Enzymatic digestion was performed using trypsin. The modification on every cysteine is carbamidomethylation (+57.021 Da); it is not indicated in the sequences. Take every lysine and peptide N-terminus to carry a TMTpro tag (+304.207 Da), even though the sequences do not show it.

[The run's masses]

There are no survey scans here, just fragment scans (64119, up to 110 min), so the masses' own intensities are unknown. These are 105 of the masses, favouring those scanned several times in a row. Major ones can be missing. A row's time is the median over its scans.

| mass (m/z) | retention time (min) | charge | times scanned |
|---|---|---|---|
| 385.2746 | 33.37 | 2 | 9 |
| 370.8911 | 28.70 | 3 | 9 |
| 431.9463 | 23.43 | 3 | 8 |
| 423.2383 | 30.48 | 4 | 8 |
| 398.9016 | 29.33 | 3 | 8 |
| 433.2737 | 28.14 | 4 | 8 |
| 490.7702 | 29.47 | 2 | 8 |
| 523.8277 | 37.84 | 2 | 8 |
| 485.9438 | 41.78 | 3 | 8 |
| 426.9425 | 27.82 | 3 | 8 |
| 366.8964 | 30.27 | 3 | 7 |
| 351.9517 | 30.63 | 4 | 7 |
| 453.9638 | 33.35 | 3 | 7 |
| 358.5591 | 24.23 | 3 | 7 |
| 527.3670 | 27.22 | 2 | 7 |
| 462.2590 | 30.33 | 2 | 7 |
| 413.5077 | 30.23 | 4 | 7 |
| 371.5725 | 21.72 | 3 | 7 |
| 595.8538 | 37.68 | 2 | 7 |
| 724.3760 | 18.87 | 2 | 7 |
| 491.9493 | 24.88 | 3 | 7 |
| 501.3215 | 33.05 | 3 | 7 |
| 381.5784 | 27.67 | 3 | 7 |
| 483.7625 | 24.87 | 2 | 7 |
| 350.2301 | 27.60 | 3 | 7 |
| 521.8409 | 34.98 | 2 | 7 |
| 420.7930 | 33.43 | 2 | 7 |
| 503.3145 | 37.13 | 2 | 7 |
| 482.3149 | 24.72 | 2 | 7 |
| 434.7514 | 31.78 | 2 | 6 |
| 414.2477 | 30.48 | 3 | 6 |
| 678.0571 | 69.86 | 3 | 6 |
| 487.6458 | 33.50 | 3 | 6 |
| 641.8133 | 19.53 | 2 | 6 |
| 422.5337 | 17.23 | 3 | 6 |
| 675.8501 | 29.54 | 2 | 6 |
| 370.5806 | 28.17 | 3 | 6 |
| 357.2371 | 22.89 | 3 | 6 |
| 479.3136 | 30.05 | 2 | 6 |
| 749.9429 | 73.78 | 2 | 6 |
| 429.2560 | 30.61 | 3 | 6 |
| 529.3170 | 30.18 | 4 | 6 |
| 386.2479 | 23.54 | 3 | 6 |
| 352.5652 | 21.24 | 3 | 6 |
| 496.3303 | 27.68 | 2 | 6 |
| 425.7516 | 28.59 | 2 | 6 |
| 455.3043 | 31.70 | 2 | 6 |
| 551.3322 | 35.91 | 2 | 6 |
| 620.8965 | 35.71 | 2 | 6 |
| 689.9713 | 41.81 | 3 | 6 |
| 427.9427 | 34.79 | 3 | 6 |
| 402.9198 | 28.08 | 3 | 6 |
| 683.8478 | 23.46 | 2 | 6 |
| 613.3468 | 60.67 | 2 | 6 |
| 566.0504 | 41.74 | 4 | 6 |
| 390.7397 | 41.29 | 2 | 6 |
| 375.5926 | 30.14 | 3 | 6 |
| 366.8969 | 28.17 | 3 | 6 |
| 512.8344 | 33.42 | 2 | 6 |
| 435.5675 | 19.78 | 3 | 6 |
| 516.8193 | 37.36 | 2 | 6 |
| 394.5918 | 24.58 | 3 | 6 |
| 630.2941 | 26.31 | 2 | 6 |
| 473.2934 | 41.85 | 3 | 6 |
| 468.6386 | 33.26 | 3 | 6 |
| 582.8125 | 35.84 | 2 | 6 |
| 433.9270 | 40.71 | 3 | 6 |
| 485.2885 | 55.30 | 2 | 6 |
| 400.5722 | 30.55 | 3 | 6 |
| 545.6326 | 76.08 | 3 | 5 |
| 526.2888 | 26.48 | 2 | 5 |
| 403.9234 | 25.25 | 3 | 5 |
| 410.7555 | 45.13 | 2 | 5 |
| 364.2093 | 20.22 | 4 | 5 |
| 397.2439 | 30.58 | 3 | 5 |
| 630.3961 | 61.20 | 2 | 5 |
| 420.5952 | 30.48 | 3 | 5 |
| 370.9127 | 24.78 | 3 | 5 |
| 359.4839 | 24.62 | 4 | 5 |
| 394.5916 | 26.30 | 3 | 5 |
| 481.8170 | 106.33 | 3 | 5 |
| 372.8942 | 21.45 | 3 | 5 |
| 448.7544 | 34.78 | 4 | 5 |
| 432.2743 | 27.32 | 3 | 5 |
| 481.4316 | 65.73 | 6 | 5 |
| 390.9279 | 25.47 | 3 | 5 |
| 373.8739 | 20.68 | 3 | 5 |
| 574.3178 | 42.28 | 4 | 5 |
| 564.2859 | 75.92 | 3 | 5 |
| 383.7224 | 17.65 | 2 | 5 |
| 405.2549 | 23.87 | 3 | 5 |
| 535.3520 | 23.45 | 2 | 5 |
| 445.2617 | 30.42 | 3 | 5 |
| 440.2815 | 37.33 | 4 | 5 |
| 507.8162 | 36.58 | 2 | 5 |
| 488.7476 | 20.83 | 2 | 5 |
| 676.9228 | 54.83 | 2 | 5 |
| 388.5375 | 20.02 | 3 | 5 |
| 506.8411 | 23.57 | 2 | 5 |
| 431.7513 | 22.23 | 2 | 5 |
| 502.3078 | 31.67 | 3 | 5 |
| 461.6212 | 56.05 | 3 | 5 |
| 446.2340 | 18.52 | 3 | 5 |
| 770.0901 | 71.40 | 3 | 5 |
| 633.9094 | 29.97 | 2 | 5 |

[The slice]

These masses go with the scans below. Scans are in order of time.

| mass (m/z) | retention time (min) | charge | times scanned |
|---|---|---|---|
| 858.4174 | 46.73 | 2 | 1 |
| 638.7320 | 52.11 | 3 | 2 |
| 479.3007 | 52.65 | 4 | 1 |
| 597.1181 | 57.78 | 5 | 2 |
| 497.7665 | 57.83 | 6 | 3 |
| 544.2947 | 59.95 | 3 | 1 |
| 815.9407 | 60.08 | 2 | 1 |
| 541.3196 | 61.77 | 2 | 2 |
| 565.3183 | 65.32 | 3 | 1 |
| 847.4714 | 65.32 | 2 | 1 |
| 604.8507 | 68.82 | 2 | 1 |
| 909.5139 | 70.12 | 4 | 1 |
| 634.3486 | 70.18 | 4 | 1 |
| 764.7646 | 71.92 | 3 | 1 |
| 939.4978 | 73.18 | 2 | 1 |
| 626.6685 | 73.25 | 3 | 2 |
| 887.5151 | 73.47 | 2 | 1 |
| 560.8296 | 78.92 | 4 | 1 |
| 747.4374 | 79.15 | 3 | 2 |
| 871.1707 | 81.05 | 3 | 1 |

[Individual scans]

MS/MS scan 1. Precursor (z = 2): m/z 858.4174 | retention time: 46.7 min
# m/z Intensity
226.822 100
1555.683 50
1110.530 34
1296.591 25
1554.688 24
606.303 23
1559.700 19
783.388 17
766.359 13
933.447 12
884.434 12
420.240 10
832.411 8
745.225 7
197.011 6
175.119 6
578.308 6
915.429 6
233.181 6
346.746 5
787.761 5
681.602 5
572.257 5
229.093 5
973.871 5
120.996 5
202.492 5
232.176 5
Possible sequences:
- DGEPETPPNNWR (0.90)
Peak assignments: 175.119 is y1; 783.388 is y6; 884.434 is y7; 1110.530 is y9; 1296.591 is y11; 420.240 is b1; 606.303 is b3; 933.447 is b6; 572.257 is y4-NH3; 766.359 is y6-NH3; 915.429 is b6-H2O; 578.308 is a3; 229.093 is internal NN

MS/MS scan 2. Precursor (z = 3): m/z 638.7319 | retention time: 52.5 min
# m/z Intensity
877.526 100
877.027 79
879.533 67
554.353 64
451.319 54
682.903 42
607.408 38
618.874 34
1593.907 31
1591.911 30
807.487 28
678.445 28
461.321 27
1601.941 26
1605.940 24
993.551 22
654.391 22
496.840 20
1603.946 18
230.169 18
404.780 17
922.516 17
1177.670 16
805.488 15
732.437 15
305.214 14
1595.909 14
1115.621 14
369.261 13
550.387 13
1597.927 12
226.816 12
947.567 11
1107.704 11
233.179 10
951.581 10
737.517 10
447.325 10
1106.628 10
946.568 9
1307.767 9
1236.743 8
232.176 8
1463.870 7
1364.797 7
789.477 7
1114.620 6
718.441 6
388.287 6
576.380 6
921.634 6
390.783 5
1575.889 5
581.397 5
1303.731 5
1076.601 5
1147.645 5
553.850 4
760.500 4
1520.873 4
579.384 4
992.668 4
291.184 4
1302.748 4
Possible sequences:
- KALADEAGVK (0.99)
Peak assignments: 451.319 is y1; 550.387 is y2; 607.408 is y3; 678.445 is y4; 807.487 is y5; 922.516 is y6; 993.551 is y7; 1106.628 is y8; 1177.670 is y9; 737.517 is b1; 369.261 is b1++; 404.780 is b2++; 921.634 is b3; 461.321 is b3++; 992.668 is b4; 496.840 is b4++; 1107.704 is b5; 554.353 is b5++; 1236.743 is b6; 618.874 is b6++; 1307.767 is b7; 654.391 is b7++; 1364.797 is b8; 682.903 is b8++; 1463.870 is b9; 732.437 is b9++; 789.477 is y5-H2O; 305.214 is intact tag

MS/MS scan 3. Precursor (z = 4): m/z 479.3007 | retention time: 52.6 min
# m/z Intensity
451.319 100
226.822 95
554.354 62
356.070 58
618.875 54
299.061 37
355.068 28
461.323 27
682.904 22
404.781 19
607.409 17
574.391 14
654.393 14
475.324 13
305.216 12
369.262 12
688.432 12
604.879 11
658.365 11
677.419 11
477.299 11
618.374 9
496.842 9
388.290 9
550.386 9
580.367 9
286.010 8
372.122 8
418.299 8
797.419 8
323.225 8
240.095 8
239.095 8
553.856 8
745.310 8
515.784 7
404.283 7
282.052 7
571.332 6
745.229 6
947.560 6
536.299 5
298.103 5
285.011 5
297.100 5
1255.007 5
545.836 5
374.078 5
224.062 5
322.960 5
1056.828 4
Same neutral mass as scan 2, in a different charge state and at about the same time. Recurring here: scan 2's b4++, b5++, b6++, b7++, b8++, y1, y2 and y3.
Possible sequences:
- KALADEAGVK (0.99)
Peak assignments: 451.319 is y1; 550.386 is y2; 607.409 is y3; 369.262 is b1++; 404.781 is b2++; 461.323 is b3++; 496.842 is b4++; 554.354 is b5++; 618.875 is b6++; 654.393 is b7++; 682.904 is b8++; 545.836 is b5-NH3++; 305.216 is intact tag

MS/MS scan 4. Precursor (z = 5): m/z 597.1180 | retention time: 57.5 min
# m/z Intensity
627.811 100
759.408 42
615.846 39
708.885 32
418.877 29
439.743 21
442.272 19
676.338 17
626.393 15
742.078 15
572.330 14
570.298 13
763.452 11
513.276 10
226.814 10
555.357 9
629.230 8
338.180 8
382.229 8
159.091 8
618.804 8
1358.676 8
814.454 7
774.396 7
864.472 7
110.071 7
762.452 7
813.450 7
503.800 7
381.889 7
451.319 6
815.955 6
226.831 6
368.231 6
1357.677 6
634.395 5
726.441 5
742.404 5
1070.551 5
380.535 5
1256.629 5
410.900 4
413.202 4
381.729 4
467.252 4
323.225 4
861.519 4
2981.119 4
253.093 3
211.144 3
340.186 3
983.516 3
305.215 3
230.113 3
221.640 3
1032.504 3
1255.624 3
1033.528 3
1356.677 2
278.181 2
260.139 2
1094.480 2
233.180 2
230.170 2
Possible sequences:
- HIAHDFNDPLTWSHNRVEGK (0.99)
Peak assignments: 451.319 is y1; 503.800 is y6++; 572.330 is y7++; 381.889 is y7+++; 615.846 is y8++; 410.900 is y8+++; 708.885 is y9++; 759.408 is y10++; 815.955 is y11++; 864.472 is y12++; 442.272 is b1; 221.640 is b1++; 555.357 is b2; 278.181 is b2++; 626.393 is b3; 763.452 is b4; 382.229 is b4++; 439.743 is b5++; 513.276 is b6++; 570.298 is b7++; 380.535 is b7+++; 627.811 is b8++; 418.877 is b8+++; 676.338 is b9++; 618.804 is b8-H2O++; 774.396 is b11-H2O++; 211.144 is internal PL; 253.093 is internal HD; 110.071 is imm H; 159.091 is imm W; 305.215 is intact tag

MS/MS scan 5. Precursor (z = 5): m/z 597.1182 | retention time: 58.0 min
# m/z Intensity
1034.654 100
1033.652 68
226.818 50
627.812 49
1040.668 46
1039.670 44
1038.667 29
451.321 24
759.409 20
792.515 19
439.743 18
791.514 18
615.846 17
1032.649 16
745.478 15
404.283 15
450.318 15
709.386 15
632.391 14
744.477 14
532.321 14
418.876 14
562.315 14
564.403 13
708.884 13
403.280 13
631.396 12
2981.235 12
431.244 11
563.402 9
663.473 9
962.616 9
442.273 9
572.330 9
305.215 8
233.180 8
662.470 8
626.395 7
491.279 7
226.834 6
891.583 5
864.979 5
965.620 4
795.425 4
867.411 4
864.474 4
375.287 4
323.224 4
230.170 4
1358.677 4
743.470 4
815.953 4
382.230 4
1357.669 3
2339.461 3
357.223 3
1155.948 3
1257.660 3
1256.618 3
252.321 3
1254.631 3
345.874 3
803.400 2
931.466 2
The same precursor as scan 4 and at about the same time. Shared peaks include scan 4's b8+++, y1, y7++, y8++, y9++, y10++, y11++ and y12++.
Possible sequences:
- HIAHDFNDPLTWSHNRVEGK (0.99)
Peak assignments: 451.321 is y1; 572.330 is y7++; 615.846 is y8++; 708.884 is y9++; 759.409 is y10++; 815.953 is y11++; 864.474 is y12++; 442.273 is b1; 626.395 is b3; 382.230 is b4++; 439.743 is b5++; 627.812 is b8++; 418.876 is b8+++; 305.215 is intact tag; 709.386 is y9++ M+1; 864.979 is y12++ M+1

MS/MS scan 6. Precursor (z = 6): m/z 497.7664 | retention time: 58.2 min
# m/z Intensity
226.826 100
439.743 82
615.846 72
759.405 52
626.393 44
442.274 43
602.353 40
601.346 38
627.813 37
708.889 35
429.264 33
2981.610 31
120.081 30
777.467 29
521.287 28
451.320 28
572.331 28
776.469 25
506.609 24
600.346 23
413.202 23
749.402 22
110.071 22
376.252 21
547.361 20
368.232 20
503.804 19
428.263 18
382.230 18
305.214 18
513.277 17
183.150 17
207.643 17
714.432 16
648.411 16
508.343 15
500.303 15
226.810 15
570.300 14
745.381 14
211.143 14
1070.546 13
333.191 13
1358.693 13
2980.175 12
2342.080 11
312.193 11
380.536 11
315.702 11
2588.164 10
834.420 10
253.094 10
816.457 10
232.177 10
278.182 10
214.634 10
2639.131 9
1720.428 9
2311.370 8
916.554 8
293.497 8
The same neutral mass as scan 5, in a different charge state and at about the same time. The peaks in common include that scan's b4++, b5++, b8++, y1, y7++, y8++, y9++ and y10++.
Possible sequences:
- HIAHDFNDPLTWSHNRVEGK (0.99)
Peak assignments: 451.320 is y1; 508.343 is y2; 503.804 is y6++; 572.331 is y7++; 615.846 is y8++; 708.889 is y9++; 759.405 is y10++; 506.609 is y10+++; 442.274 is b1; 278.182 is b2++; 626.393 is b3; 382.230 is b4++; 439.743 is b5++; 293.497 is b5+++; 513.277 is b6++; 570.300 is b7++; 380.536 is b7+++; 627.813 is b8++; 183.150 is internal PL-CO; 211.143 is internal PL; 253.094 is internal HD; 312.193 is internal PLT; 110.071 is imm H; 120.081 is imm F; 305.214 is intact tag

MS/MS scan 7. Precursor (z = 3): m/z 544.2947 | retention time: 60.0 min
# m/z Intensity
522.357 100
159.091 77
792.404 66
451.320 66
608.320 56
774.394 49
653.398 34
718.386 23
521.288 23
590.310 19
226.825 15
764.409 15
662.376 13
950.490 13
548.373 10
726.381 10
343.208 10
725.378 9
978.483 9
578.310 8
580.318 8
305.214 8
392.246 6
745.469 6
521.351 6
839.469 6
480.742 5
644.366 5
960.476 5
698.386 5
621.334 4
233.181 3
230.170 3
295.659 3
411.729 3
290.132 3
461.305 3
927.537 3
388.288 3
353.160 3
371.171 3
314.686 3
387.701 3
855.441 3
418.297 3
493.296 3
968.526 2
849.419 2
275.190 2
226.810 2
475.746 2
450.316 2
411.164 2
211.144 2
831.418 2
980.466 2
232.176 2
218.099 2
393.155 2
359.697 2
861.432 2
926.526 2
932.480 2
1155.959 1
Possible sequences:
- SESPSWMAK (0.99)
Peak assignments: 451.320 is y1; 522.357 is y2; 653.398 is y3; 839.469 is y4; 392.246 is b1; 521.288 is b2; 608.320 is b3; 792.404 is b5; 978.483 is b6; 411.729 is y4-NH3++; 590.310 is b3-H2O; 774.394 is b5-H2O; 960.476 is b6-H2O; 493.296 is a2; 764.409 is a5; 950.490 is a6; 353.160 is internal PSW-H2O; 371.171 is internal PSW; 159.091 is imm W; 305.214 is intact tag

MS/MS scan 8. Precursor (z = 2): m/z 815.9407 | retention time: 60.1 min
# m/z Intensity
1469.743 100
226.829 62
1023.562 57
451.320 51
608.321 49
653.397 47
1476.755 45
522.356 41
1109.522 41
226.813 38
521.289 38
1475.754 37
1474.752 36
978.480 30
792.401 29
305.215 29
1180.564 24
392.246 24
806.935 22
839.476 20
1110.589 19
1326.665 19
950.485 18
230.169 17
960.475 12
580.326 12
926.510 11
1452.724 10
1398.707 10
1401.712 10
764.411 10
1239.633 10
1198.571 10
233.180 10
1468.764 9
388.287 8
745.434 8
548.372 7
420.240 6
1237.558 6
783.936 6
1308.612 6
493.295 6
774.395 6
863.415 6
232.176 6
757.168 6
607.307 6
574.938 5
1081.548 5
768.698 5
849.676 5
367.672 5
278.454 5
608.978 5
The same neutral mass as scan 7, at another charge and at about the same time. The peaks in common include that scan's b2, b3, b5, b6, y1, y2, y3 and y4.
Possible sequences:
- SESPSWMAK (0.99)
Peak assignments: 451.320 is y1; 522.356 is y2; 653.397 is y3; 839.476 is y4; 420.240 is y4++; 926.510 is y5; 1023.562 is y6; 1110.589 is y7; 1239.633 is y8; 392.246 is b1; 521.289 is b2; 608.321 is b3; 792.401 is b5; 978.480 is b6; 1109.522 is b7; 1180.564 is b8; 774.395 is b5-H2O; 960.475 is b6-H2O; 493.295 is a2; 580.326 is a3; 764.411 is a5; 950.485 is a6; 806.935 is parent-H2O++; 305.215 is intact tag

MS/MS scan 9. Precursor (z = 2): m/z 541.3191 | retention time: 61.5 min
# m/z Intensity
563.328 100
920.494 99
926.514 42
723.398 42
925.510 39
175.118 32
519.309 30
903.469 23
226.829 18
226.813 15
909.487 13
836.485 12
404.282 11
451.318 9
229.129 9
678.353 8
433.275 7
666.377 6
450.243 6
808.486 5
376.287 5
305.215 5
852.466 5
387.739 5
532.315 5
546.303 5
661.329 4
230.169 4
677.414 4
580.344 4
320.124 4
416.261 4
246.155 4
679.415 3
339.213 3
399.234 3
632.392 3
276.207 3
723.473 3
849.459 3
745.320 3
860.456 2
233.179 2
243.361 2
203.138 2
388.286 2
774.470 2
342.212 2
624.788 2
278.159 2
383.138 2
Possible sequences:
- VDFGIAR (0.99)
Peak assignments: 175.118 is y1; 246.155 is y2; 416.261 is y4; 563.328 is y5; 678.353 is y6; 404.282 is b1; 519.309 is b2; 666.377 is b3; 723.398 is b4; 836.485 is b5; 229.129 is y2-NH3; 342.212 is y3-NH3; 399.234 is y4-NH3; 546.303 is y5-NH3; 661.329 is y6-NH3; 376.287 is a1; 808.486 is a5; 532.315 is parent-H2O++; 320.124 is internal DFG; 305.215 is intact tag

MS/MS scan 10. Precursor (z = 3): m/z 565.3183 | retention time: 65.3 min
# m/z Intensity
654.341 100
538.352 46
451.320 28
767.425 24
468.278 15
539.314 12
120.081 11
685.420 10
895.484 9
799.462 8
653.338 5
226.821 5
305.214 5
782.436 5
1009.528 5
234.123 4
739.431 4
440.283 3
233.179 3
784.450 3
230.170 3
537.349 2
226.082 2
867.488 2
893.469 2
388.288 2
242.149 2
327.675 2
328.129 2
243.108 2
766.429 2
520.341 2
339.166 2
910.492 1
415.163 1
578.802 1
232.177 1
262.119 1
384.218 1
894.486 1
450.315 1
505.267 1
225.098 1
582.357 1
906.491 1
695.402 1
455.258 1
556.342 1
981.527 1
Possible sequences:
- YADLQNFSK (0.99)
Peak assignments: 451.320 is y1; 538.352 is y2; 685.420 is y3; 799.462 is y4; 468.278 is b1; 539.314 is b2; 654.341 is b3; 767.425 is b4; 895.484 is b5; 1009.528 is b6; 520.341 is y2-H2O; 782.436 is y4-NH3; 910.492 is y5-NH3; 455.258 is y5-H2O++; 440.283 is a1; 739.431 is a4; 867.488 is a5; 981.527 is a6; 234.123 is internal NF-CO; 242.149 is internal LQ; 243.108 is internal QN; 262.119 is internal NF; 120.081 is imm F; 305.214 is intact tag

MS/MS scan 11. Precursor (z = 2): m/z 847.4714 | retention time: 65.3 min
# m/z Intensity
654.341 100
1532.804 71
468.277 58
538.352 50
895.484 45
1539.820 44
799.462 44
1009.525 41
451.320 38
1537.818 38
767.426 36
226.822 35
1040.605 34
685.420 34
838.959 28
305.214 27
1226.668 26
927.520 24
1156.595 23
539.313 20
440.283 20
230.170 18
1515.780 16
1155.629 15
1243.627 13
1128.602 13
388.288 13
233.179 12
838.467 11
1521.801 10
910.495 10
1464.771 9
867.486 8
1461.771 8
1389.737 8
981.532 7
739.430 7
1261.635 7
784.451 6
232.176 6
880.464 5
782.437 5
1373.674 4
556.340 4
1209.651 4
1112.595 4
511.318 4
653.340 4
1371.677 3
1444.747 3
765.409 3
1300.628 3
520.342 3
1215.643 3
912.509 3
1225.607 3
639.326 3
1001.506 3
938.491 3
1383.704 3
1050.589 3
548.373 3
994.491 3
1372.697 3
The same neutral mass as scan 10, at another charge and at about the same time. Recurring here: that scan's b3, b4, b5, b6, y1, y2, y3 and y4.
Possible sequences:
- YADLQNFSK (0.99)
Peak assignments: 451.320 is y1; 538.352 is y2; 685.420 is y3; 799.462 is y4; 927.520 is y5; 1040.605 is y6; 1155.629 is y7; 1226.668 is y8; 468.277 is b1; 539.313 is b2; 654.341 is b3; 767.426 is b4; 895.484 is b5; 1009.525 is b6; 1156.595 is b7; 1243.627 is b8; 520.342 is y2-H2O; 782.437 is y4-NH3; 910.495 is y5-NH3; 1209.651 is y8-NH3; 1225.607 is b8-H2O; 440.283 is a1; 511.318 is a2; 739.430 is a4; 867.486 is a5; 981.532 is a6; 1128.602 is a7; 838.467 is parent-H2O++; 838.959 is parent-NH3++; 305.214 is intact tag

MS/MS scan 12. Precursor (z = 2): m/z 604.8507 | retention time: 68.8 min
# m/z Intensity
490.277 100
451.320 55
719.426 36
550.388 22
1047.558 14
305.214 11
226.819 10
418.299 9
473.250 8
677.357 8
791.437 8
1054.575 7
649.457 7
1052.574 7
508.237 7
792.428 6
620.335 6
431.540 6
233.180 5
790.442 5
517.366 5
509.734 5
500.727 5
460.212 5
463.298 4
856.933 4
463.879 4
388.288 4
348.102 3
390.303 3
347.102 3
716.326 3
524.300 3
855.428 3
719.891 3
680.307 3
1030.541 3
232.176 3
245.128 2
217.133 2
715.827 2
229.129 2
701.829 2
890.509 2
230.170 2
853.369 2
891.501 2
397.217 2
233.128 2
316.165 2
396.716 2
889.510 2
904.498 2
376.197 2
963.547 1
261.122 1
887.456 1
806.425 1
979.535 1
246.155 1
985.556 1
Possible sequences:
- LVSDPFAR (0.80)
Peak assignments: 246.155 is y2; 490.277 is y4; 418.299 is b1; 517.366 is b2; 719.426 is b4; 963.547 is b6; 229.129 is y2-NH3; 376.197 is y3-NH3; 473.250 is y4-NH3; 390.303 is a1; 316.165 is internal PFA; 305.214 is intact tag

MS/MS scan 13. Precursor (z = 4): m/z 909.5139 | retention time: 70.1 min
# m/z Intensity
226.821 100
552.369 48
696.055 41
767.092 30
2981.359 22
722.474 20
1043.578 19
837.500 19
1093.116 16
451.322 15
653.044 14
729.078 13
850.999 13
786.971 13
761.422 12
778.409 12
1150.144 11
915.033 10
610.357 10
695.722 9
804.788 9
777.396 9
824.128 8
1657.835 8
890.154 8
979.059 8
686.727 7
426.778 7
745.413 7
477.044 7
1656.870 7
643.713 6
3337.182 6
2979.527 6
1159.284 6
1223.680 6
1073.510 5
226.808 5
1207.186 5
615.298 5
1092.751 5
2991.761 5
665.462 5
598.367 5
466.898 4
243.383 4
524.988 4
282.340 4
Possible sequences:
- KDLLQTHQQQQEVNIGESLDGITK (0.99)
Peak assignments: 451.322 is y1; 552.369 is y2; 665.462 is y3; 722.474 is y4; 837.500 is y5; 1223.680 is y9; 426.778 is b2++; 786.971 is b8++; 524.988 is b8+++; 850.999 is b9++; 915.033 is b10++; 610.357 is b10+++; 979.059 is b11++; 653.044 is b11+++; 1043.578 is b12++; 696.055 is b12+++; 1093.116 is b13++; 729.078 is b13+++; 1150.144 is b14++; 767.092 is b14+++; 804.788 is b15+++

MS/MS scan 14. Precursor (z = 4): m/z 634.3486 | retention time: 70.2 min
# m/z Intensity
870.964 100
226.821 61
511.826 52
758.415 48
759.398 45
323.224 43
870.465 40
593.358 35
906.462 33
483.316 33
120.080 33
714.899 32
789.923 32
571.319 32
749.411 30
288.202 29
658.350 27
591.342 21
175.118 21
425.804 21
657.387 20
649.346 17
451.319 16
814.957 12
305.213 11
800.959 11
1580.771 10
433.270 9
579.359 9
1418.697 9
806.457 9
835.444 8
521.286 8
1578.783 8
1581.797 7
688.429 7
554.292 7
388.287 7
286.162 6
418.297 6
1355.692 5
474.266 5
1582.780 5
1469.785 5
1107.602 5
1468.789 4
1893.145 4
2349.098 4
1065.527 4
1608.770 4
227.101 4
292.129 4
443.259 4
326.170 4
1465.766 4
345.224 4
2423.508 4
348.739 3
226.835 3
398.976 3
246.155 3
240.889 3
Possible sequences:
- LKN(deam)GYQDSLFTSPEVAR (0.99)
Peak assignments: 175.118 is y1; 246.155 is y2; 345.224 is y3; 474.266 is y4; 571.319 is y5; 286.162 is y5++; 658.350 is y6; 759.398 is y7; 906.462 is y8; 418.297 is b1; 425.804 is b2++; 483.316 is b3++; 511.826 is b4++; 593.358 is b5++; 657.387 is b6++; 714.899 is b7++; 758.415 is b8++; 814.957 is b9++; 554.292 is y5-NH3; 749.411 is b8-H2O++; 227.101 is internal PE; 292.129 is internal YQ; 326.170 is internal PEV; 120.080 is imm F; 305.213 is intact tag

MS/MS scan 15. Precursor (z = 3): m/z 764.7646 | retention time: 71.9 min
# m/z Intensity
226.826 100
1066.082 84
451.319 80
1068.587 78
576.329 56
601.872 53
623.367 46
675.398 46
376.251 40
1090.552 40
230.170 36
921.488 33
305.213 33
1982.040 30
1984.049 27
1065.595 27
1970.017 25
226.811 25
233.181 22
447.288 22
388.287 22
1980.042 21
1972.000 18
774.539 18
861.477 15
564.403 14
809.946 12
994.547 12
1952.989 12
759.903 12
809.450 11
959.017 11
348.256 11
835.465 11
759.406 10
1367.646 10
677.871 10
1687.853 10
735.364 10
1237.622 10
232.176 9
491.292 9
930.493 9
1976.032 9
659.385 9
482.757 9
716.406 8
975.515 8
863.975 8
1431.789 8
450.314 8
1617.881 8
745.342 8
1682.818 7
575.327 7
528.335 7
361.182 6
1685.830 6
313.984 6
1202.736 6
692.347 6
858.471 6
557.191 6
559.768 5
Possible sequences:
- AAEVWNDFKGDK (0.99)
Peak assignments: 451.319 is y1; 623.367 is y3; 528.335 is y4++; 1202.736 is y5; 601.872 is y5++; 659.385 is y6++; 1431.789 is y7; 716.406 is y7++; 1617.881 is y8; 809.450 is y8++; 959.017 is y11++; 376.251 is b1; 447.288 is b2; 576.329 is b3; 675.398 is b4; 861.477 is b5; 975.515 is b6; 1090.552 is b7; 1237.622 is b8; 835.465 is b9++; 863.975 is b10++; 921.488 is b11++; 348.256 is a1; 305.213 is intact tag; 809.946 is y8++ M+1

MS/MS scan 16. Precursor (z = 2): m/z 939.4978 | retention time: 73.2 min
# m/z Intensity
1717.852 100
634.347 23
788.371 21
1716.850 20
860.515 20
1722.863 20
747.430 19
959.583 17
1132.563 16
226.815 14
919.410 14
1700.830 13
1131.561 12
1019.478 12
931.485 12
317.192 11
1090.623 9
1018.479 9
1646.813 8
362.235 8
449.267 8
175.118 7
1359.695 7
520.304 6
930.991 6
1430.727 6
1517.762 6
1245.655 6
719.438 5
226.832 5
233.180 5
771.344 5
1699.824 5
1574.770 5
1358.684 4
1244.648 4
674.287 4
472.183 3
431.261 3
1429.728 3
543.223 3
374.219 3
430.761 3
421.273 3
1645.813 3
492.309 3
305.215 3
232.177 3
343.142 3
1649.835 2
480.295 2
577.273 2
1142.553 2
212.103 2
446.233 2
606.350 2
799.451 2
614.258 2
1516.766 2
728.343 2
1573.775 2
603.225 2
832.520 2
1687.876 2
Possible sequences:
- GSANILVMPNMEAAR (0.99)
Peak assignments: 175.118 is y1; 317.192 is y3; 446.233 is y4; 577.273 is y5; 788.371 is y7; 919.410 is y8; 1018.479 is y9; 1131.561 is y10; 1244.648 is y11; 1358.684 is y12; 1429.728 is y13; 1516.766 is y14; 362.235 is b1; 449.267 is b2; 520.304 is b3; 634.347 is b4; 747.430 is b5; 860.515 is b6; 959.583 is b7; 1090.623 is b8; 674.287 is y6-NH3; 771.344 is y7-NH3; 431.261 is b2-H2O; 421.273 is a2; 492.309 is a3; 606.350 is a4; 719.438 is a5; 832.520 is a6; 930.991 is parent-NH3++; 212.103 is internal PN; 343.142 is internal MPN; 472.183 is internal PNME; 543.223 is internal PNMEA; 614.258 is internal PNMEAA; 305.215 is intact tag; 931.485 is parent-NH3++ M+1; 1132.563 is y10 M+1; 1245.655 is y11 M+1; 1359.695 is y12 M+1

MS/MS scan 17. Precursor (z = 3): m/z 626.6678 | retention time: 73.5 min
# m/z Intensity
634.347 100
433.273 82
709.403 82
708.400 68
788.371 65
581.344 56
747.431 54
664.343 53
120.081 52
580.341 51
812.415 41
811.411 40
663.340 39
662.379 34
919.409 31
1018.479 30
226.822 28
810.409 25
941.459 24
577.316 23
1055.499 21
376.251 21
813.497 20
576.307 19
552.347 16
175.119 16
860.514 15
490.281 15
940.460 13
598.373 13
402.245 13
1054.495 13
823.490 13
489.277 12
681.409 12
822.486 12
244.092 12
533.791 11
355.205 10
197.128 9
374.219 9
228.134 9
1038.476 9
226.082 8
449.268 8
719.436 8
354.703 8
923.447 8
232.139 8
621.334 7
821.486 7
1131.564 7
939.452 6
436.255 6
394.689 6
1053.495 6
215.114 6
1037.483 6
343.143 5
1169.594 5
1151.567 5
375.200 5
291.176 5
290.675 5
Same neutral mass as scan 16, in a different charge state and at about the same time. The peaks in common include scan 16's b4, b5, b6, y1, y7, y8, y9 and y10.
Possible sequences:
- GSANILVMPNMEAAR (0.99)
Peak assignments: 175.119 is y1; 788.371 is y7; 394.689 is y7++; 919.409 is y8; 1018.479 is y9; 1131.564 is y10; 449.268 is b2; 634.347 is b4; 747.431 is b5; 860.514 is b6; 719.436 is a5; 343.143 is internal MPN

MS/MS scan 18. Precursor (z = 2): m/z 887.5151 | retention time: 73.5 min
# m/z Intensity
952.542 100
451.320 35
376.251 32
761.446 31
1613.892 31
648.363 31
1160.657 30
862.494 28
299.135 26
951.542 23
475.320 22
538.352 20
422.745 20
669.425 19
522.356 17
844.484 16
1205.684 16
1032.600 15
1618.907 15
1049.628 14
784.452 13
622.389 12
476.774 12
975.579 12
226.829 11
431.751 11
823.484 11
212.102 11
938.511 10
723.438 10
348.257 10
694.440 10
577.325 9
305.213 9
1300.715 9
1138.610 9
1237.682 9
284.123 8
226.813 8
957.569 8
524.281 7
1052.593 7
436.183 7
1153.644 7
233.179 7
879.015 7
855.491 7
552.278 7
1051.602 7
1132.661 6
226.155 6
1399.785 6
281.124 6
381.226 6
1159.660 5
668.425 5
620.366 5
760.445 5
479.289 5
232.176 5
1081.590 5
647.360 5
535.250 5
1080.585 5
Possible sequences:
- AVFTLDEGVSK (0.99)
Peak assignments: 451.320 is y1; 538.352 is y2; 694.440 is y4; 823.484 is y5; 938.511 is y6; 1051.602 is y7; 376.251 is b1; 475.320 is b2; 622.389 is b3; 723.438 is b4; 951.542 is b6; 1080.585 is b7; 348.257 is a1; 1052.593 is a7; 305.213 is intact tag; 1081.590 is b7 M+1
Another precursor seems to contribute: AGSGALTLGQPNSPGVPADFAK [z=3] - 522.356 is y2; 577.325 is b4; 648.363 is b5; 669.425 is y3; 761.446 is b6; 784.452 is y4; 855.491 is y5; 862.494 is b7; 952.542 is y6; 975.579 is b8; 1032.600 is b9; 1160.657 is b10; 1205.684 is y9

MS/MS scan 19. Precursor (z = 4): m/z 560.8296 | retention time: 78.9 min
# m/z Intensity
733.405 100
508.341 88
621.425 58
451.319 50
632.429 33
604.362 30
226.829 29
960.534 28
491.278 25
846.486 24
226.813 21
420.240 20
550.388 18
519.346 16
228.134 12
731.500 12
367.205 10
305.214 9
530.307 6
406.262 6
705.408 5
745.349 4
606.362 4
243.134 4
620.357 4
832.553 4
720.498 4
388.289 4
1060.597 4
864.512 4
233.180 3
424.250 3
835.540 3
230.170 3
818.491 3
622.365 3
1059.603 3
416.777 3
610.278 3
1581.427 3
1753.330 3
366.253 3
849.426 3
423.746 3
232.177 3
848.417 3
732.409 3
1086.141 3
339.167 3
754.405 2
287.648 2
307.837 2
Possible sequences:
- TLLVTTGSEAVENAVK (0.99)
Peak assignments: 451.319 is y1; 550.388 is y2; 621.425 is y3; 864.512 is y5; 406.262 is b1; 519.346 is b2; 632.429 is b3; 731.500 is b4; 832.553 is b5; 424.250 is y5-NH3++; 305.214 is intact tag

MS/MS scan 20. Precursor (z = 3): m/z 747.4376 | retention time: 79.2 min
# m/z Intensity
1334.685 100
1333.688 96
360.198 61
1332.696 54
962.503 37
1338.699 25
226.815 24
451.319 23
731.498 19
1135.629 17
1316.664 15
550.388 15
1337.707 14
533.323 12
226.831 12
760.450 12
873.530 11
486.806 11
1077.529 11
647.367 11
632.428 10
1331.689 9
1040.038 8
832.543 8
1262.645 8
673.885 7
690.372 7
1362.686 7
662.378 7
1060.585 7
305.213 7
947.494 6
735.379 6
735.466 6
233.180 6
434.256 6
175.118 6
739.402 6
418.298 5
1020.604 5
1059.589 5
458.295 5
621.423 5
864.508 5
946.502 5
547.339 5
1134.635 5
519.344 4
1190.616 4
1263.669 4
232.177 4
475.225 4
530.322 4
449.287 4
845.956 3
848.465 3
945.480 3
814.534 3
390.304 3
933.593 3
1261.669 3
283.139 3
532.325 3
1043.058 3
Same neutral mass as scan 19, at another charge and at about the same time. Shared peaks include that scan's b2, b3, b4, b5, y1, y2, y3 and y5.
Possible sequences:
- TLLVTTGSEAVENAVK (0.90)
Peak assignments: 451.319 is y1; 550.388 is y2; 621.423 is y3; 735.466 is y4; 864.508 is y5; 519.344 is b2; 632.428 is b3; 731.498 is b4; 832.543 is b5; 933.593 is b6; 814.534 is b5-H2O; 305.213 is intact tag
Another precursor seems to contribute: LDNILFDQGR [z=2] - 175.118 is y1; 360.198 is y3; 475.225 is y4; 533.323 is b2; 647.367 is b3; 735.379 is y6; 760.450 is b4; 848.465 is y7; 873.530 is b5; 962.503 is y8; 1020.604 is b6; 1077.529 is y9; 1135.629 is b7

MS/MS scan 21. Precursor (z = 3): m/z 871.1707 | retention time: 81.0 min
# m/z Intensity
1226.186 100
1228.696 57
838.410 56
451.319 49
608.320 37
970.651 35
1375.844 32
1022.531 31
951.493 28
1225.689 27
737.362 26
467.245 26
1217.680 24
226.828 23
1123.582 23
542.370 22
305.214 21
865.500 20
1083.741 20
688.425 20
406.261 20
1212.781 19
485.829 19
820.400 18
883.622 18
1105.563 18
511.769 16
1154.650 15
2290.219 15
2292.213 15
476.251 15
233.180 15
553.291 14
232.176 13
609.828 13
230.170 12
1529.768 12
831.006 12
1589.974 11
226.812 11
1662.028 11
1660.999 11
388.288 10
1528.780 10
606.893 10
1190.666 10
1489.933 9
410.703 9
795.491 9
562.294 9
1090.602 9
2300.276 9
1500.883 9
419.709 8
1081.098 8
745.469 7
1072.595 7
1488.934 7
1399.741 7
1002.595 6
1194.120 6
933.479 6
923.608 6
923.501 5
Possible sequences:
- TSDETIATIYELSKK (0.99)
Peak assignments: 451.319 is y1; 883.622 is y2; 970.651 is y3; 485.829 is y3++; 1083.741 is y4; 542.370 is y4++; 1212.781 is y5; 606.893 is y5++; 1375.844 is y6; 688.425 is y6++; 1488.934 is y7; 1589.974 is y8; 795.491 is y8++; 1660.999 is y9; 831.006 is y9++; 1002.595 is y12++; 406.261 is b1; 608.320 is b3; 737.362 is b4; 838.410 is b5; 951.493 is b6; 1022.531 is b7; 1123.582 is b8; 1528.780 is b11; 1081.098 is b14++; 820.400 is b5-H2O; 933.479 is b6-H2O; 1105.563 is b8-H2O; 923.501 is a6; 865.500 is parent-NH3+++; 305.214 is intact tag; 1489.933 is y7 M+1

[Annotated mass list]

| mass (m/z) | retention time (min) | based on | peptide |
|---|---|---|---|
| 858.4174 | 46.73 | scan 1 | DGEPETPPNNWR |
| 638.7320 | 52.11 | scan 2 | KALADEAGVK |
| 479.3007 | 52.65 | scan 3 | KALADEAGVK |
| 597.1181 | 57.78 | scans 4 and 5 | HIAHDFNDPLTWSHNRVEGK |
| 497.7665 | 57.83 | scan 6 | HIAHDFNDPLTWSHNRVEGK |
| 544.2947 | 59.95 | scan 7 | SESPSWMAK |
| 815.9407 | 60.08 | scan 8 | SESPSWMAK |
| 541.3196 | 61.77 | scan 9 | VDFGIAR |
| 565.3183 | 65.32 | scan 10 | YADLQNFSK |
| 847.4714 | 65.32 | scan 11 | YADLQNFSK |
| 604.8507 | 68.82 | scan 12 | LVSDPFAR (uncertain) |
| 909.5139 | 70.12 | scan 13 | KDLLQTHQQQQEVNIGESLDGITK |
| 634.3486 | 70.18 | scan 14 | LKN(deam)GYQDSLFTSPEVAR |
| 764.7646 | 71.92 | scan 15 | AAEVWNDFKGDK |
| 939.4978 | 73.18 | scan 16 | GSANILVMPNMEAAR |
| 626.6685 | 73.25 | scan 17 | GSANILVMPNMEAAR |
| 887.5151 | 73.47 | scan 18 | AVFTLDEGVSK |
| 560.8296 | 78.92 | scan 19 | TLLVTTGSEAVENAVK |
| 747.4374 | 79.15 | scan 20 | TLLVTTGSEAVENAVK |
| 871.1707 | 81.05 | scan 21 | TSDETIATIYELSKK |